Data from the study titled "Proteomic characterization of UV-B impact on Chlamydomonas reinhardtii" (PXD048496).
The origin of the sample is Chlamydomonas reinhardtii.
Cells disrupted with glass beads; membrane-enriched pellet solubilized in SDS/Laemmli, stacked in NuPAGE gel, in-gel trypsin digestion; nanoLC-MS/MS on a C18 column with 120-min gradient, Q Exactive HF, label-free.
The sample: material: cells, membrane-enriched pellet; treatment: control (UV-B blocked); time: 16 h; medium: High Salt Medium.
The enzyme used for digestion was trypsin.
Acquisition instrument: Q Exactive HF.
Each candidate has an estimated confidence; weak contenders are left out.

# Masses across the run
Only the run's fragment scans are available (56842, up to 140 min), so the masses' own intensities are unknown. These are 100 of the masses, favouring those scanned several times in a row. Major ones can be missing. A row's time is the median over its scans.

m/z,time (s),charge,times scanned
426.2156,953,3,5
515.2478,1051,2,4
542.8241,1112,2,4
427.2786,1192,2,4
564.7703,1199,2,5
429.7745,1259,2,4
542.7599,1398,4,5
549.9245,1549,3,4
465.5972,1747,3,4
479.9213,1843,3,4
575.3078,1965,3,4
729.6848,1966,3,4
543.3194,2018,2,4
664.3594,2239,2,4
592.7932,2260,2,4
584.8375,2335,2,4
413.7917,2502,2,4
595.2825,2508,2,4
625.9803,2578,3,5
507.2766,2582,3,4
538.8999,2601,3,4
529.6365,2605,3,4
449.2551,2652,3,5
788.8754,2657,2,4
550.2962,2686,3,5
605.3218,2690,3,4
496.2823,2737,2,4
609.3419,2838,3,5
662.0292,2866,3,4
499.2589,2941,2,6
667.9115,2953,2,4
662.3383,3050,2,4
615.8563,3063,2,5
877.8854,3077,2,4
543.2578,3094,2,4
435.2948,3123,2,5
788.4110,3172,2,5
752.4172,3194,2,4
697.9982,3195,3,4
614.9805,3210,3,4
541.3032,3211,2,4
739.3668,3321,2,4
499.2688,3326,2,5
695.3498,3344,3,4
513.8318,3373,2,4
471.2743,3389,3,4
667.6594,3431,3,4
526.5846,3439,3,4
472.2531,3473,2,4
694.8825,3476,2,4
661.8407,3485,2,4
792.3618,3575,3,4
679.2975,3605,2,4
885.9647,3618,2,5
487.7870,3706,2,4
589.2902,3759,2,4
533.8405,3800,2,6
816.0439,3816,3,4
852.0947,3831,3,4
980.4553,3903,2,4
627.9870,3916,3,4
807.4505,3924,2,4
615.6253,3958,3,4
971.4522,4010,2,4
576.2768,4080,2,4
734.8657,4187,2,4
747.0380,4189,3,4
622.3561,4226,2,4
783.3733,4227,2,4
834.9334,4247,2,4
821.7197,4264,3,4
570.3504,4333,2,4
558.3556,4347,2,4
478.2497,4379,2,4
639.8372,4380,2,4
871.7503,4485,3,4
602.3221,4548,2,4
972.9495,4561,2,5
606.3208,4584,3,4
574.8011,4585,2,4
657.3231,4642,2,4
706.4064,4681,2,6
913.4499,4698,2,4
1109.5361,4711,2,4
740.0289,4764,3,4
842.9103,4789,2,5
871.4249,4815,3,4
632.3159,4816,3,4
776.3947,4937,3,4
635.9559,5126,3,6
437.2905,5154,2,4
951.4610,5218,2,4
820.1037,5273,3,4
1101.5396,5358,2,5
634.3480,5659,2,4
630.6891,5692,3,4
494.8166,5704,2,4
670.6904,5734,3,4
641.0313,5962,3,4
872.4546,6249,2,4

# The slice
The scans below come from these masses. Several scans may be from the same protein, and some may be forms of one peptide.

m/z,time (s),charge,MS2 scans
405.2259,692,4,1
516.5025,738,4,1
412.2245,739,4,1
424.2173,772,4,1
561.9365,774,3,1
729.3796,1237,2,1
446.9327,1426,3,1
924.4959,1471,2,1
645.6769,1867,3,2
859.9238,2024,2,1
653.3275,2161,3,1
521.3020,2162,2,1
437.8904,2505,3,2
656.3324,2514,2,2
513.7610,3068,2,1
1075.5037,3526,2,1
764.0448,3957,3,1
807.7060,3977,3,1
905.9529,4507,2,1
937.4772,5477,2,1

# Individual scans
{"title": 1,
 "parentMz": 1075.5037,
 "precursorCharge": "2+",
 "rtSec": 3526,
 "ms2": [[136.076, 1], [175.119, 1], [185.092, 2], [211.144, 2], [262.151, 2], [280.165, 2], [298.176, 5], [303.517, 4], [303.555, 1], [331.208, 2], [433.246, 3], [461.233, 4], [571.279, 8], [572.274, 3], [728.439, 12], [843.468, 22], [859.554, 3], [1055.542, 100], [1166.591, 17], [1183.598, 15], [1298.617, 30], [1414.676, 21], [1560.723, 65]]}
Match: SPLYEFDDQPDDANIVGVR
Certainty: very high
Source protein: 2-oxoglutarate dehydrogenase, mitochondrial (CHLRE_12g537200v5, A0A2K3D581)
Matched peaks: 175.119 -> y1 +R | 331.208 -> y3 +GV | 728.439 -> y7 | 843.468 -> y8 +D | 1055.542 -> y10 +PD | 1183.598 -> y11 +Q | 1298.617 -> y12 +D | 1560.723 -> y14 +FD | 185.092 -> b2 +SP | 298.176 -> b3 +L | 461.233 -> b4 +Y | 1166.591 -> y11-NH3 | 280.165 -> b3-H2O | 572.274 -> b5-H2O | 433.246 -> a4 | 211.144 -> int(PL) | 136.076 -> imm. Y

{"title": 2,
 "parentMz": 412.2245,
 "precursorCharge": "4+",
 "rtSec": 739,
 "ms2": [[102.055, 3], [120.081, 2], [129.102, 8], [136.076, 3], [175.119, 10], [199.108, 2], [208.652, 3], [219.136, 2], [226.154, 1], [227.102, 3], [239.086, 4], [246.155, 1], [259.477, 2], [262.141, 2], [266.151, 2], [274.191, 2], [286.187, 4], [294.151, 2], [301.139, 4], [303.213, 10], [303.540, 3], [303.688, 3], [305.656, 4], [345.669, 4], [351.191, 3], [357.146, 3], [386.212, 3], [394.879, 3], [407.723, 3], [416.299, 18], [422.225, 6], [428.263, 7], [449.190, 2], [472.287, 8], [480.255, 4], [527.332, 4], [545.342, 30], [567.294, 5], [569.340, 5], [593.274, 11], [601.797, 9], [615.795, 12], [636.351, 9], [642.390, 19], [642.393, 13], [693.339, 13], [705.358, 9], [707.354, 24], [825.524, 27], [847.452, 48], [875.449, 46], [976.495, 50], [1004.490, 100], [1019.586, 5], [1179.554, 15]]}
Match: [Formyl]-DRGPRPPAEPEIKR
Certainty: high
Source protein: 2-oxoglutarate dehydrogenase, mitochondrial (CHLRE_12g537200v5, A0A2K3D581)
Matched peaks: 175.119 -> y1 +R | 303.213 -> y2 +K | 416.299 -> y3 +I | 208.652 -> y3++ | 545.342 -> y4 +E | 642.393 -> y5 +P | 305.656 -> b5++ | 707.354 -> b6 +P | 875.449 -> b8 +PA | 1004.490 -> b9 +E | 615.795 -> b11++ +PE | 286.187 -> y2-NH3 | 527.332 -> y4-H2O | 593.274 -> b5-NH3 | 345.669 -> b6-NH3++ | 847.452 -> a8 | 976.495 -> a9 | 407.723 -> p-H2O++++ | 199.108 -> int(EP-CO) | 227.102 -> int(EP) | 266.151 -> int(PPA) | 102.055 -> imm. E

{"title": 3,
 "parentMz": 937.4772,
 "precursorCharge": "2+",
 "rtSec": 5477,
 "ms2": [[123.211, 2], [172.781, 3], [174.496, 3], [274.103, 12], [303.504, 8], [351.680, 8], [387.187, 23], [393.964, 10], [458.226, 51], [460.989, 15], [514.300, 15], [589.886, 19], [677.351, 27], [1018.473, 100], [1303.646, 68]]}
Match: [Formyl]-STGLAITALPEDFAFHR
Certainty: low
Source protein: 2-oxoglutarate dehydrogenase, mitochondrial (CHLRE_12g537200v5, A0A2K3D581), if the peptide is right
Matched peaks: 677.351 -> y5 | 1018.473 -> y8 +PED | 1303.646 -> y11 +TAL | 274.103 -> b3 +[Formyl]-STG | 387.187 -> b4 +L | 458.226 -> b5 +A

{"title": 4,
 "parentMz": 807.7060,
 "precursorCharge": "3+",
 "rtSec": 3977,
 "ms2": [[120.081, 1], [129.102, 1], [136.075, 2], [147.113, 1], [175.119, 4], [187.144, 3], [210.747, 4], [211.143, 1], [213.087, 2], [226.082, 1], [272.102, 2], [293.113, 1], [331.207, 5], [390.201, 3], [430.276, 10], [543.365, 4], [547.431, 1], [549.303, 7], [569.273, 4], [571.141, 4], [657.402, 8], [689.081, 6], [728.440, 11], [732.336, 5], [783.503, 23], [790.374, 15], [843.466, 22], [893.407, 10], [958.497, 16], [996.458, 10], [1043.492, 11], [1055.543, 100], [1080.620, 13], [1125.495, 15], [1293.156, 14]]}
Relative to scan 1, this peptide measures about 271.10 Da heavier. The peaks in common include scan 1's y1, y3, y7, y8 and y10. Moved by the same mass: that scan's b3 to 569.273 (b5 here), b4 to 732.336 (b6 here).
Match: C[Pyro-carbamidomethyl]KSPLYEFDDQPDDANIVGVR
Certainty: moderate
Source protein: 2-oxoglutarate dehydrogenase, mitochondrial (CHLRE_12g537200v5, A0A2K3D581), if the peptide is right
Matched peaks: 175.119 -> y1 +R | 331.207 -> y3 +GV | 430.276 -> y4 +V | 543.365 -> y5 +I | 657.402 -> y6 +N | 728.440 -> y7 +A | 843.466 -> y8 +D | 958.497 -> y9 +D | 1055.543 -> y10 +P | 569.273 -> b5 | 732.336 -> b6 +Y | 211.143 -> int(PL) | 213.087 -> int(PD) | 293.113 -> int(YE) | 120.081 -> imm. F | 136.075 -> imm. Y

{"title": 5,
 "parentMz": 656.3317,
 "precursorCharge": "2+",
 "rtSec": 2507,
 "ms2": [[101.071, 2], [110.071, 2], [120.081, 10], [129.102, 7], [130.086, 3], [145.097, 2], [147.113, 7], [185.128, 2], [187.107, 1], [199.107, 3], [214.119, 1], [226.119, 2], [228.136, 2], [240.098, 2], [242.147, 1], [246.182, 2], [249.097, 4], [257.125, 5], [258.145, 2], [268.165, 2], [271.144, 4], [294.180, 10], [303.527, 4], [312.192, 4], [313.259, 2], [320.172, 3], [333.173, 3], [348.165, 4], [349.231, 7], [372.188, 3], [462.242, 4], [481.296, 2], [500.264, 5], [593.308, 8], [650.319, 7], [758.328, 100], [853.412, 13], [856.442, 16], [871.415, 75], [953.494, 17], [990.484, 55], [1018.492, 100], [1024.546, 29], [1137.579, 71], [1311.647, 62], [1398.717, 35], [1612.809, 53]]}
Match: EREVEDLFFK
Certainty: high
Source protein: RRM domain-containing protein (CHLRE_01g026450v5, A8HQ72)
Matched peaks: 147.113 -> y1 +K | 294.180 -> y2 +F | 758.328 -> b6 | 871.415 -> b7 +L | 1018.492 -> b8 +F | 129.102 -> y1-H2O | 130.086 -> y1-NH3 | 853.412 -> b7-H2O | 990.484 -> a8 | 120.081 -> imm. F

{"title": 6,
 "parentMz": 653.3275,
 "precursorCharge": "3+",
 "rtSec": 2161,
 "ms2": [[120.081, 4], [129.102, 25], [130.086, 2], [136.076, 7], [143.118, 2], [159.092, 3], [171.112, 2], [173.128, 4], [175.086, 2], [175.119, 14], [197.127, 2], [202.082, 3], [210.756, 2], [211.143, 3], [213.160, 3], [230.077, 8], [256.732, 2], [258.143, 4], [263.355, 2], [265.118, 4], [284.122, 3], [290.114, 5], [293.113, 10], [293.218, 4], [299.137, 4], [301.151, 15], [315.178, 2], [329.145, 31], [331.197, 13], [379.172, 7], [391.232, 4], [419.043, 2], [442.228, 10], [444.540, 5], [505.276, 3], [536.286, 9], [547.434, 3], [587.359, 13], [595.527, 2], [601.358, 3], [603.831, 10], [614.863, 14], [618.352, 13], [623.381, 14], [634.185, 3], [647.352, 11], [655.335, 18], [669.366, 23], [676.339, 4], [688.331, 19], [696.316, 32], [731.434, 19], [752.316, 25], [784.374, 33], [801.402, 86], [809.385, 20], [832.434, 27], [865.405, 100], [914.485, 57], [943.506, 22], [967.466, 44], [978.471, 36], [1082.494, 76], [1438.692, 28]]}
Match: VKYELDKDTGLC[Carbamidomethyl]FVDR
Certainty: very high
Source protein: Soluble inorganic pyrophosphatase 2 (ppa2, Q949J1)
Matched peaks: 175.119 -> y1 +R | 536.286 -> y4 +FVD | 696.316 -> y5 +C[Carbamidomethyl] | 809.385 -> y6 +L | 967.466 -> y8 +TG | 1082.494 -> y9 +D | 1438.692 -> y12 +LDK | 784.374 -> y13++ +E | 391.232 -> b3 +VKY | 211.143 -> b2-NH3 | 120.081 -> imm. F | 136.076 -> imm. Y

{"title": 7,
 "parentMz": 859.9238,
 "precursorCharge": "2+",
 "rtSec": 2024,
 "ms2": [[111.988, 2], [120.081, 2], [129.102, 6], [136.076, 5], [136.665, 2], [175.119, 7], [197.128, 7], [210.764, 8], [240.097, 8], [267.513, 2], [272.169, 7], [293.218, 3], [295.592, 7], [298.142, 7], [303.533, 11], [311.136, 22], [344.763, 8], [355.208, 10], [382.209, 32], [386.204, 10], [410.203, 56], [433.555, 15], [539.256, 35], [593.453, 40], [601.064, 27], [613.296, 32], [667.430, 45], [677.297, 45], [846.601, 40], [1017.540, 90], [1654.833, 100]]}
Match: [Gln->pyro-Glu]-QQAVEVYKLPEEM[Oxidation]R
Certainty: high
Source protein: Branchpoint-bridging protein (CHLRE_09g386731v5, A0A2K3DCF2)
Matched peaks: 175.119 -> y1 +R | 677.297 -> y5 | 240.097 -> b2 +[Gln->pyro-Glu]-QQ | 311.136 -> b3 +A | 410.203 -> b4 +V | 539.256 -> b5 +E | 613.296 -> y5-CH4SO | 1017.540 -> y8-CH4SO | 382.209 -> a4 | 136.076 -> imm. Y

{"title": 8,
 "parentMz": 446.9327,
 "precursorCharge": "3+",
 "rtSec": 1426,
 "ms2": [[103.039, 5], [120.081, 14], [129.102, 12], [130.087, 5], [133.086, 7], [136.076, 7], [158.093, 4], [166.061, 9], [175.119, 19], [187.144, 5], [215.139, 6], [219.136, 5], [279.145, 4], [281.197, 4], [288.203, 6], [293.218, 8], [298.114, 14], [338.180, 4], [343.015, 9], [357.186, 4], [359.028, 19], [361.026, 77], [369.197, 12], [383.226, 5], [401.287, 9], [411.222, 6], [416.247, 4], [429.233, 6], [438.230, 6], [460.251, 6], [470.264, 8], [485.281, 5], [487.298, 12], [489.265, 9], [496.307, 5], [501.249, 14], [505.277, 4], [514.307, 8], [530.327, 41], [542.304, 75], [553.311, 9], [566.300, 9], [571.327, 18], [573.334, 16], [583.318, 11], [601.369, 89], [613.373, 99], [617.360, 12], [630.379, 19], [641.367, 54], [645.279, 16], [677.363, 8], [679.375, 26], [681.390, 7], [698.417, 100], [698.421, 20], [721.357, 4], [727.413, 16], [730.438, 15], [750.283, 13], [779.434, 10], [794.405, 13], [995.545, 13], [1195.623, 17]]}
Match: IRNTGVPAELLR
Certainty: very high
Source protein: 2-oxoglutarate dehydrogenase, mitochondrial (CHLRE_12g537200v5, A0A2K3D581)
Matched peaks: 175.119 -> y1 +R | 288.203 -> y2 +L | 401.287 -> y3 +L | 530.327 -> y4 +E | 601.369 -> y5 +A | 698.421 -> y6 +P | 485.281 -> b4 | 542.304 -> b5 +G | 641.367 -> b6 +V | 158.093 -> y1-NH3 | 681.390 -> y6-NH3 | 514.307 -> a5 | 613.373 -> a6 | 411.222 -> int(PAEL)

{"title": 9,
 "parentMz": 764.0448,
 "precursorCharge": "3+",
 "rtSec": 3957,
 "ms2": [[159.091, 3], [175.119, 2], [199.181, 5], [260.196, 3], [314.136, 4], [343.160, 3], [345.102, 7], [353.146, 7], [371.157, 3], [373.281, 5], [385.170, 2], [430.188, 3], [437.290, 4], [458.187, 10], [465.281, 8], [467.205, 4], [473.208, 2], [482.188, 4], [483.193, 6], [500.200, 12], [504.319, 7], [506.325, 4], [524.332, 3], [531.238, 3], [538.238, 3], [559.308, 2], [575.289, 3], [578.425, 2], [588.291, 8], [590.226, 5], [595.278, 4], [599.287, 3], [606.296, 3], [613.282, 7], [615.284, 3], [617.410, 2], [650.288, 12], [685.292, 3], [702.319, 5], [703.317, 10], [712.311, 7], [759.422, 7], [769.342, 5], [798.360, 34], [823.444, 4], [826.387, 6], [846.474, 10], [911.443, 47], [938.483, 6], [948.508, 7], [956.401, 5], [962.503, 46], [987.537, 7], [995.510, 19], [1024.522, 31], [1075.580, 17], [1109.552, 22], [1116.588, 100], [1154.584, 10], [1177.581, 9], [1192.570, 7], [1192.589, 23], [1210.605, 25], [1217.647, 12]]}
Match: ANWQVVNC[Carbamidomethyl]TTPANYFHVLR
Certainty: high
Source protein: 2-oxoglutarate dehydrogenase, mitochondrial (CHLRE_12g537200v5, A0A2K3D581)
Matched peaks: 175.119 -> y1 +R | 524.332 -> y4 +HVL | 948.508 -> y7 +NYF | 1116.588 -> y9 +PA | 1217.647 -> y10 +T | 159.091 -> imm. W

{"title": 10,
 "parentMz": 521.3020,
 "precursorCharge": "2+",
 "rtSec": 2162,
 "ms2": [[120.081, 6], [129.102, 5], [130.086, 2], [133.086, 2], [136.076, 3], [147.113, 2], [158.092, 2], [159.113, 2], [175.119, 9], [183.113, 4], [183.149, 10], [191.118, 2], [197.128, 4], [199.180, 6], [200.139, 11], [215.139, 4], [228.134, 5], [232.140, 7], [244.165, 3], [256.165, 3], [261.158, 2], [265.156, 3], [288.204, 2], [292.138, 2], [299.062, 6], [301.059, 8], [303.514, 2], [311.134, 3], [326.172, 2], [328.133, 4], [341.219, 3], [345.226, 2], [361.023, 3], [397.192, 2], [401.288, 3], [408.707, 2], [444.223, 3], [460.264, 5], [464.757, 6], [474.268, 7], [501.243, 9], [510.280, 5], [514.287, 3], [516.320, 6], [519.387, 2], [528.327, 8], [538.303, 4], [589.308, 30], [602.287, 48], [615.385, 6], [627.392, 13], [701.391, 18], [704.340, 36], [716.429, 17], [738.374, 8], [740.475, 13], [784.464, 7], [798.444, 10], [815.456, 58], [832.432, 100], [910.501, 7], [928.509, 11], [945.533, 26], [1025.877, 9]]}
Match: LPDTVDIIR
Certainty: high
Source protein: SPX domain-containing protein (CHLRE_01g005500v5, A0A2K3E503)
Matched peaks: 175.119 -> y1 +R | 288.204 -> y2 +I | 401.288 -> y3 +I | 516.320 -> y4 +D | 615.385 -> y5 +V | 716.429 -> y6 +T | 928.509 -> y8 +PD | 464.757 -> y8++ | 326.172 -> b3 +LPD | 158.092 -> y1-NH3 | 910.501 -> y8-H2O | 183.149 -> a2

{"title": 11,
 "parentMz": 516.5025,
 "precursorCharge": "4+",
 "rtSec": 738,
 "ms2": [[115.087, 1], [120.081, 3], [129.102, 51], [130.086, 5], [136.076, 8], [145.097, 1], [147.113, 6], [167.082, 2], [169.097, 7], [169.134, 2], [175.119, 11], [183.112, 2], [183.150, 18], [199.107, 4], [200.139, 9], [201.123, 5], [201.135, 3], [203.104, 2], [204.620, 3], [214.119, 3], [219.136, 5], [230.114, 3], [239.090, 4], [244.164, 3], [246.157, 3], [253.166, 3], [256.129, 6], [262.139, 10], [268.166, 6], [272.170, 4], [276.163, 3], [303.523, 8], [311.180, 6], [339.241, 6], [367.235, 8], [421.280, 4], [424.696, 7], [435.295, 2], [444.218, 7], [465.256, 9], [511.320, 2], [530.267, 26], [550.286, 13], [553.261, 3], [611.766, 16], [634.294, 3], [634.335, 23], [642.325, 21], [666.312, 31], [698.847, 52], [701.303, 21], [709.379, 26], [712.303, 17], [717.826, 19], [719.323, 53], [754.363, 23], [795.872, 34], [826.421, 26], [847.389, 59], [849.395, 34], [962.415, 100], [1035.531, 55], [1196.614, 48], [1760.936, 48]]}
Match: AKPIGVM[Oxidation]QM[Oxidation]LDQGERDDK
Certainty: high
Source protein: Soluble inorganic pyrophosphatase 2 (ppa2, Q949J1)
Matched peaks: 147.113 -> y1 +K | 262.139 -> y2 +D | 719.323 -> y6 | 847.389 -> y7 +Q | 962.415 -> y8 +D | 611.766 -> y10++ +M[Oxidation]L | 200.139 -> b2 +AK | 129.102 -> y1-H2O | 130.086 -> y1-NH3 | 183.112 -> b2-NH3 | 268.166 -> int(PIG) | 367.235 -> int(PIGV) | 642.325 -> int(PIGVM[Oxidation]Q)

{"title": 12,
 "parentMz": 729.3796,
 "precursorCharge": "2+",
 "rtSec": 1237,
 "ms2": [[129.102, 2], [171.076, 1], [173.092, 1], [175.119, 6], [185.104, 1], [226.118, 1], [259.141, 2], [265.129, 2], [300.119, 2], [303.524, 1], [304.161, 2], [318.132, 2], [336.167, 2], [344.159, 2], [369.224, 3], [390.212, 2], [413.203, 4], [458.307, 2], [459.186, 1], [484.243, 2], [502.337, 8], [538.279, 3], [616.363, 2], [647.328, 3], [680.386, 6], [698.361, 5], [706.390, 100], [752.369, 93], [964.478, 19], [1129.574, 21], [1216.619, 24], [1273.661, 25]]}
Match: [Formyl]-RPAANVDPYTVAR
Certainty: low
Source protein: Glutamine synthetase, chloroplastic (GLN2, Q42689), if the peptide is right
Matched peaks: 175.119 -> y1 +R | 706.390 -> y6 | 1273.661 -> y12 | 185.104 -> b1 +[Formyl]-R | 538.279 -> b5 | 752.369 -> b7 +VD | 265.129 -> b2-NH3 | 336.167 -> b3-NH3

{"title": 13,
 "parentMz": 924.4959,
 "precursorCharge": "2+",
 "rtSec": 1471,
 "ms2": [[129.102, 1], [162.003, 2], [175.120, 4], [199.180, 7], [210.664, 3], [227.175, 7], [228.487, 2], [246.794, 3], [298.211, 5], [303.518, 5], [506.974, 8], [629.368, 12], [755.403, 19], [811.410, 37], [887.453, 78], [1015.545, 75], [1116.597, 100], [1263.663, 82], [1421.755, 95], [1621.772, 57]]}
Match: LIAEGTFTKEEVQQVR
Certainty: very high
Source protein: 2-oxoglutarate dehydrogenase, mitochondrial (CHLRE_12g537200v5, A0A2K3D581)
Matched peaks: 175.120 -> y1 +R | 629.368 -> y5 | 887.453 -> y7 +EE | 1015.545 -> y8 +K | 1116.597 -> y9 +T | 1263.663 -> y10 +F | 811.410 -> y14++ | 227.175 -> b2 +LI | 298.211 -> b3 +A | 199.180 -> a2

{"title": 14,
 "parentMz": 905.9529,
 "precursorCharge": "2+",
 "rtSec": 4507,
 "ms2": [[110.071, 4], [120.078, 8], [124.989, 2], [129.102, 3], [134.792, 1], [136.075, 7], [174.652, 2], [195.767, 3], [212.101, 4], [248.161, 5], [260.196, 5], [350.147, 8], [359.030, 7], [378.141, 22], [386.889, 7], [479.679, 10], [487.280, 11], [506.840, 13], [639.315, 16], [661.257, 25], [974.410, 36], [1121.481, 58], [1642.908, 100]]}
Match: [Gln->pyro-Glu]-QEHPADAIEFPYAVLK
Certainty: high
Source protein: SPX domain-containing protein (CHLRE_01g005500v5, A0A2K3E503)
Matched peaks: 260.196 -> y2 +LK | 378.141 -> b3 +[Gln->pyro-Glu]-QEH | 661.257 -> b6 +PAD | 974.410 -> b9 +AIE | 1121.481 -> b10 +F | 129.102 -> y1-H2O | 350.147 -> a3 | 110.071 -> imm. H | 136.075 -> imm. Y

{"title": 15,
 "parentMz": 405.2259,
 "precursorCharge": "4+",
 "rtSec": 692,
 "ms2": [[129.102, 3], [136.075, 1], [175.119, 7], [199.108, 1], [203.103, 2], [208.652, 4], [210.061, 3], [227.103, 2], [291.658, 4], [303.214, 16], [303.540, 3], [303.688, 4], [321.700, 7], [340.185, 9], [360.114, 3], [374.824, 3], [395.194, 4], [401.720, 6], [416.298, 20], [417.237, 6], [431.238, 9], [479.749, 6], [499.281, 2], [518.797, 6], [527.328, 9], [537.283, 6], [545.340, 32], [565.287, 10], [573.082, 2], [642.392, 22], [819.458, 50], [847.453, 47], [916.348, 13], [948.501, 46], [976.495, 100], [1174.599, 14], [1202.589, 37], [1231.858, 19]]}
Against scan 2, this peptide measures about 27.99 Da lighter. The peaks in common include scan 2's y1, y2, y3, y3++, y4 and y5. Moved by the same mass, divided by the ion's charge: that scan's b5++ to 291.658, b8 to 847.453, b9 to 976.495.
Match: DRGPRPPAEPEIKR
Certainty: very high
Source protein: 2-oxoglutarate dehydrogenase, mitochondrial (CHLRE_12g537200v5, A0A2K3D581)
Matched peaks: 175.119 -> y1 +R | 303.214 -> y2 +K | 416.298 -> y3 +I | 208.652 -> y3++ | 545.340 -> y4 +E | 642.392 -> y5 +P | 321.700 -> y5++ | 518.797 -> y9++ | 291.658 -> b5++ | 340.185 -> b6++ +P | 847.453 -> b8 +PA | 976.495 -> b9 +E | 1202.589 -> b11 +PE | 527.328 -> y4-H2O | 565.287 -> b5-NH3 | 479.749 -> b9-H2O++ | 819.458 -> a8 | 948.501 -> a9 | 1174.599 -> a11 | 199.108 -> int(EP-CO) | 227.103 -> int(EP) | 395.194 -> int(PPAE)

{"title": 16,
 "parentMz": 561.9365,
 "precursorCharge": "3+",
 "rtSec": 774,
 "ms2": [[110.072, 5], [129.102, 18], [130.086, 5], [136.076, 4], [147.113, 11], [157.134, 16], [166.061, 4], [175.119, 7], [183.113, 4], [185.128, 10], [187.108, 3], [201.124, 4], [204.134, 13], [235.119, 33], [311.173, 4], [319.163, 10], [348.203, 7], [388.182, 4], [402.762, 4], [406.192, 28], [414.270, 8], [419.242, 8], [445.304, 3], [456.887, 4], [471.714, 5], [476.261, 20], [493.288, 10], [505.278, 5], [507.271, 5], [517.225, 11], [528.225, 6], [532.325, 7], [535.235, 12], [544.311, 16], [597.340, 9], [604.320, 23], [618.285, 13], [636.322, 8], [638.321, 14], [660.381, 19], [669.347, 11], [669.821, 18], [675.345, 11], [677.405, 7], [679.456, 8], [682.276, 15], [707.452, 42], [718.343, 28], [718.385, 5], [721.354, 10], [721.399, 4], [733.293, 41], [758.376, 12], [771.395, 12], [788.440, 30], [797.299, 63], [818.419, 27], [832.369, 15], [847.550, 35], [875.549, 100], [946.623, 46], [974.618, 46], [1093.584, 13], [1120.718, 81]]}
Match: LAPHIQQVDM[Oxidation]ESN[Deamidated]GK
Certainty: very high
Source protein: Glucose-6-phosphate isomerase (CHLRE_03g175400v5, A8IE23)
Matched peaks: 147.113 -> y1 +K | 204.134 -> y2 +G | 319.163 -> y3 +N[Deamidated] | 406.192 -> y4 +S | 535.235 -> y5 +E | 682.276 -> y6 +M[Oxidation] | 797.299 -> y7 +D | 185.128 -> b2 +LA | 419.242 -> b4 +PH | 532.325 -> b5 +I | 660.381 -> b6 +Q | 788.440 -> b7 +Q | 129.102 -> y1-H2O | 130.086 -> y1-NH3 | 187.108 -> y2-NH3 | 388.182 -> y4-H2O | 517.225 -> y5-H2O | 832.369 -> y8-CH4SO | 157.134 -> a2 | 348.203 -> int(PHI) | 476.261 -> int(PHIQ) | 507.271 -> int(HIQQ) | 604.320 -> int(PHIQQ) | 110.072 -> imm. H

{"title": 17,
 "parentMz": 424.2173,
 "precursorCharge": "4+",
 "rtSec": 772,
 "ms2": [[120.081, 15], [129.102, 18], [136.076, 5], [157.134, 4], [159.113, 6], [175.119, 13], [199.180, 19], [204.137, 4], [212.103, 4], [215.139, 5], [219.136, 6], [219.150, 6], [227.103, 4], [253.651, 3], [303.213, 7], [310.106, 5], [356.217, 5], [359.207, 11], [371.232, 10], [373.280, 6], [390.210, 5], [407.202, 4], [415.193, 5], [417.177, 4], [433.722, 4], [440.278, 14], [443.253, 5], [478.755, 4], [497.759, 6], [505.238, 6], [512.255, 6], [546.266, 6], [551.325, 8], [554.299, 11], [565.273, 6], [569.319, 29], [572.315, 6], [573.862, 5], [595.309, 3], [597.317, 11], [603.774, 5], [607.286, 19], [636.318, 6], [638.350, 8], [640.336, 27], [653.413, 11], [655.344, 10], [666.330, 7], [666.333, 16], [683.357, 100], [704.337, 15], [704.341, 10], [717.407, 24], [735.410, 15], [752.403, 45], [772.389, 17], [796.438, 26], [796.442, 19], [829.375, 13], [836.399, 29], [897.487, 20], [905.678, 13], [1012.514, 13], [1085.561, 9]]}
Match: LLEPNDDTLNEHKR
Certainty: very high
Source protein: Branchpoint-bridging protein (CHLRE_09g386731v5, A0A2K3DCF2)
Matched peaks: 175.119 -> y1 +R | 303.213 -> y2 +K | 569.319 -> y4 +EH | 683.357 -> y5 +N | 796.442 -> y6 +L | 897.487 -> y7 +T | 1012.514 -> y8 +D | 356.217 -> b3 +LLE | 666.333 -> y5-NH3 | 390.210 -> y6-NH3++ | 497.759 -> y8-H2O++ | 199.180 -> a2

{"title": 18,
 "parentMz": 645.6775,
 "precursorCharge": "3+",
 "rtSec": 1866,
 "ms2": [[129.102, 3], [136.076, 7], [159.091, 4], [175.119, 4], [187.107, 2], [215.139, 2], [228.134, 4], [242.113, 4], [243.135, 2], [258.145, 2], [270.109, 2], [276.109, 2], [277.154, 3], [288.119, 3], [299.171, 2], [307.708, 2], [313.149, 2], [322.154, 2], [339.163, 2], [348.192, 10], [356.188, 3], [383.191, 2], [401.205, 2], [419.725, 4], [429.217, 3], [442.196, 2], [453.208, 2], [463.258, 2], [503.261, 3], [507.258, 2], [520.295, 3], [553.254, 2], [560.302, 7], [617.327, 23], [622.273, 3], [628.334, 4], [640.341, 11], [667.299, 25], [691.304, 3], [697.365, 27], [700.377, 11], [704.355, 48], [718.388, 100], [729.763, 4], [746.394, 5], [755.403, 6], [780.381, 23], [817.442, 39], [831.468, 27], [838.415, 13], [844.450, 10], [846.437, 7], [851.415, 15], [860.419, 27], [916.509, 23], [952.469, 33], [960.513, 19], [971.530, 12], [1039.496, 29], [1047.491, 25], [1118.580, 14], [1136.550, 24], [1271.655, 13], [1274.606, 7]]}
Match: VQASIAANTYVISGPSTQK
Certainty: very high
Source protein: Nascent polypeptide-associated complex subunit beta (CHLRE_03g213537v5, A8JBX6)
Matched peaks: 560.302 -> y5 | 617.327 -> y6 +G | 704.355 -> y7 +S | 817.442 -> y8 +I | 916.509 -> y9 +V | 228.134 -> b2 +VQ | 299.171 -> b3 +A | 755.403 -> b8 | 1118.580 -> b11 +TYV | 129.102 -> y1-H2O | 258.145 -> y2-NH3 | 242.113 -> int(SGP) | 463.258 -> int(YVIS) | 136.076 -> imm. Y

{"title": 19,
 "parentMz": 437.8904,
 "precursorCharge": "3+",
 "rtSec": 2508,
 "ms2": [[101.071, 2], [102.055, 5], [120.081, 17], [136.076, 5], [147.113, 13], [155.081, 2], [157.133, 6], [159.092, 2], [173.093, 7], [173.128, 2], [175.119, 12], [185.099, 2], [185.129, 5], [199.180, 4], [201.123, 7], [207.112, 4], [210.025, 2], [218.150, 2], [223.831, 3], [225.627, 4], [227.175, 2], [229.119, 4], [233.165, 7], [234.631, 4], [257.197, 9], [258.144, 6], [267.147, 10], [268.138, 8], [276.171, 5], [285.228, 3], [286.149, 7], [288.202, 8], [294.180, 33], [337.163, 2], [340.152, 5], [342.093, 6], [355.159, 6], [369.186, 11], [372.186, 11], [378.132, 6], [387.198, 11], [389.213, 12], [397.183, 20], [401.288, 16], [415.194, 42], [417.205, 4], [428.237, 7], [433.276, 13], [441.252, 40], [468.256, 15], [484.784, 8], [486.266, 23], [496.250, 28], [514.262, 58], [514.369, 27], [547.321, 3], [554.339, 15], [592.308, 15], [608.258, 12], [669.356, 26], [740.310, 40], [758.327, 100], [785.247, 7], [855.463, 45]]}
The same neutral mass as scan 5, in a different charge state and at about the same time. Recurring here: that scan's b6, y1 and y2.
Match: EREVEDLFFK
Certainty: very high
Source protein: RRM domain-containing protein (CHLRE_01g026450v5, A8HQ72)
Matched peaks: 147.113 -> y1 +K | 294.180 -> y2 +F | 441.252 -> y3 +F | 554.339 -> y4 +L | 669.356 -> y5 +D | 286.149 -> b2 +ER | 415.194 -> b3 +E | 514.262 -> b4 +V | 758.327 -> b6 +ED | 276.171 -> y2-H2O | 268.138 -> b2-H2O | 397.183 -> b3-H2O | 496.250 -> b4-H2O | 740.310 -> b6-H2O | 102.055 -> a1 | 387.198 -> a3 | 486.266 -> a4 | 201.123 -> int(EV-CO) | 229.119 -> int(EV) | 120.081 -> imm. F

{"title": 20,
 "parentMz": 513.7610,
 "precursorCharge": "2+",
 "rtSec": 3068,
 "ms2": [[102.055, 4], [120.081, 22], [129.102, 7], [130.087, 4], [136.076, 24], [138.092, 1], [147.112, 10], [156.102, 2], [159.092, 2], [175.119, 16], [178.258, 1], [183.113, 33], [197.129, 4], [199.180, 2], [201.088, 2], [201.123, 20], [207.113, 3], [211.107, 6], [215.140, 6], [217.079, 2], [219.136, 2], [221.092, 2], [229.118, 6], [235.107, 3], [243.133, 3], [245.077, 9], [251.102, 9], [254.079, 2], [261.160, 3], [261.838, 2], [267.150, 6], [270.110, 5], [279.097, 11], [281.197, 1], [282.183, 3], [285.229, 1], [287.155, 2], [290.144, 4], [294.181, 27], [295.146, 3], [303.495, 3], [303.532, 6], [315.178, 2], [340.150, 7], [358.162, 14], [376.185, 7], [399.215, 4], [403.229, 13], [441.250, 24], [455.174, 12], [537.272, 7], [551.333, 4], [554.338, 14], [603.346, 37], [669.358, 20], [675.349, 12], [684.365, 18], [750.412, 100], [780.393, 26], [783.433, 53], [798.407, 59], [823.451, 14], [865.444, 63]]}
Relative to scan 19, this peptide measures about 285.14 Da lighter. Recurring here: scan 19's y1, y2, y3, y4 and y5. Shifted by that mass: scan 19's b4 to 229.118 (b2 here).
Match: EVEDLFFK
Certainty: very high
Source protein: RRM domain-containing protein (CHLRE_01g026450v5, A8HQ72)
Matched peaks: 147.112 -> y1 +K | 294.181 -> y2 +F | 441.250 -> y3 +F | 554.338 -> y4 +L | 669.358 -> y5 +D | 798.407 -> y6 +E | 229.118 -> b2 +EV | 358.162 -> b3 +E | 129.102 -> y1-H2O | 130.087 -> y1-NH3 | 780.393 -> y6-H2O | 211.107 -> b2-H2O | 340.150 -> b3-H2O | 455.174 -> b4-H2O | 102.055 -> a1 | 201.123 -> a2 | 376.185 -> int(DLF) | 120.081 -> imm. F
Apparently also in the isolation window: YDFSLLDR, 2+, precursor 514.76. Ions: 175.119 -> y1 | 279.097 -> b2 | 290.144 -> y2 | 403.229 -> y3 | 603.346 -> y5 | 750.412 -> y6 | 865.444 -> y7

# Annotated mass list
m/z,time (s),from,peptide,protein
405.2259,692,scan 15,DRGPRPPAEPEIKR,"2-oxoglutarate dehydrogenase, mitochondrial (A0A2K3D581)"
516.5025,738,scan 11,AKPIGVM[Oxidation]QM[Oxidation]LDQGERDDK,ppa2
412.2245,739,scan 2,[Formyl]-DRGPRPPAEPEIKR,"2-oxoglutarate dehydrogenase, mitochondrial (A0A2K3D581)"
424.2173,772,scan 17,LLEPNDDTLNEHKR,Branchpoint-bridging protein (A0A2K3DCF2)
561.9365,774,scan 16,LAPHIQQVDM[Oxidation]ESN[Deamidated]GK,Glucose-6-phosphate isomerase (A8IE23)
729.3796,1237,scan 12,[Formyl]-RPAANVDPYTVAR (only a guess),"GLN2, if the peptide is right"
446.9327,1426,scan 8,IRNTGVPAELLR,"2-oxoglutarate dehydrogenase, mitochondrial (A0A2K3D581)"
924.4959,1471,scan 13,LIAEGTFTKEEVQQVR,"2-oxoglutarate dehydrogenase, mitochondrial (A0A2K3D581)"
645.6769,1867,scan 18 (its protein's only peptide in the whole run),VQASIAANTYVISGPSTQK,Nascent polypeptide-associated complex subunit beta (A8JBX6) (rests on one peptide)
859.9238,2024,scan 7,[Gln->pyro-Glu]-QQAVEVYKLPEEM[Oxidation]R,Branchpoint-bridging protein (A0A2K3DCF2)
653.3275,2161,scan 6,VKYELDKDTGLC[Carbamidomethyl]FVDR,ppa2
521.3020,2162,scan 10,LPDTVDIIR,SPX domain-containing protein (A0A2K3E503)
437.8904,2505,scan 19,EREVEDLFFK,RRM domain-containing protein (A8HQ72)
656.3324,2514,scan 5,EREVEDLFFK,RRM domain-containing protein (A8HQ72)
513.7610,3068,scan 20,EVEDLFFK,RRM domain-containing protein (A8HQ72)
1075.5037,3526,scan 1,SPLYEFDDQPDDANIVGVR,"2-oxoglutarate dehydrogenase, mitochondrial (A0A2K3D581)"
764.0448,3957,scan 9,ANWQVVNC[Carbamidomethyl]TTPANYFHVLR,"2-oxoglutarate dehydrogenase, mitochondrial (A0A2K3D581)"
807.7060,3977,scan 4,C[Pyro-carbamidomethyl]KSPLYEFDDQPDDANIVGVR (uncertain),"2-oxoglutarate dehydrogenase, mitochondrial (A0A2K3D581), if the peptide is right"
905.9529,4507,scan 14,[Gln->pyro-Glu]-QEHPADAIEFPYAVLK,SPX domain-containing protein (A0A2K3E503)
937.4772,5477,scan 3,[Formyl]-STGLAITALPEDFAFHR (only a guess),"2-oxoglutarate dehydrogenase, mitochondrial (A0A2K3D581), if the peptide is right"

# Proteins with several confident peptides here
- Scans 1, 2, 8, 9, 13 and 15: 5 peptides of 2-oxoglutarate dehydrogenase, mitochondrial (CHLRE_12g537200v5, A0A2K3D581). These scans cover residues 541-556, 597-608, 824-842, 869-887 and 902-915 of its 1042 residues. Scans 3 and 4 may belong here too.
- Scans 5, 19 and 20: 2 peptides of RRM domain-containing protein (CHLRE_01g026450v5, A8HQ72). These scans cover residues 17-26 of its 338 residues.
- Scans 6 and 11: 2 peptides of Soluble inorganic pyrophosphatase 2 (ppa2, Q949J1). These scans cover residues 37-52 and 96-113 of its 192 residues.
- Scans 7 and 17: 2 peptides of Branchpoint-bridging protein (CHLRE_09g386731v5, A0A2K3DCF2). These scans cover residues 374-387 and 422-435 of its 891 residues.
- Scans 10 and 14: 2 peptides of SPX domain-containing protein (CHLRE_01g005500v5, A0A2K3E503). These scans cover residues 384-392 and 547-562 of its 1059 residues.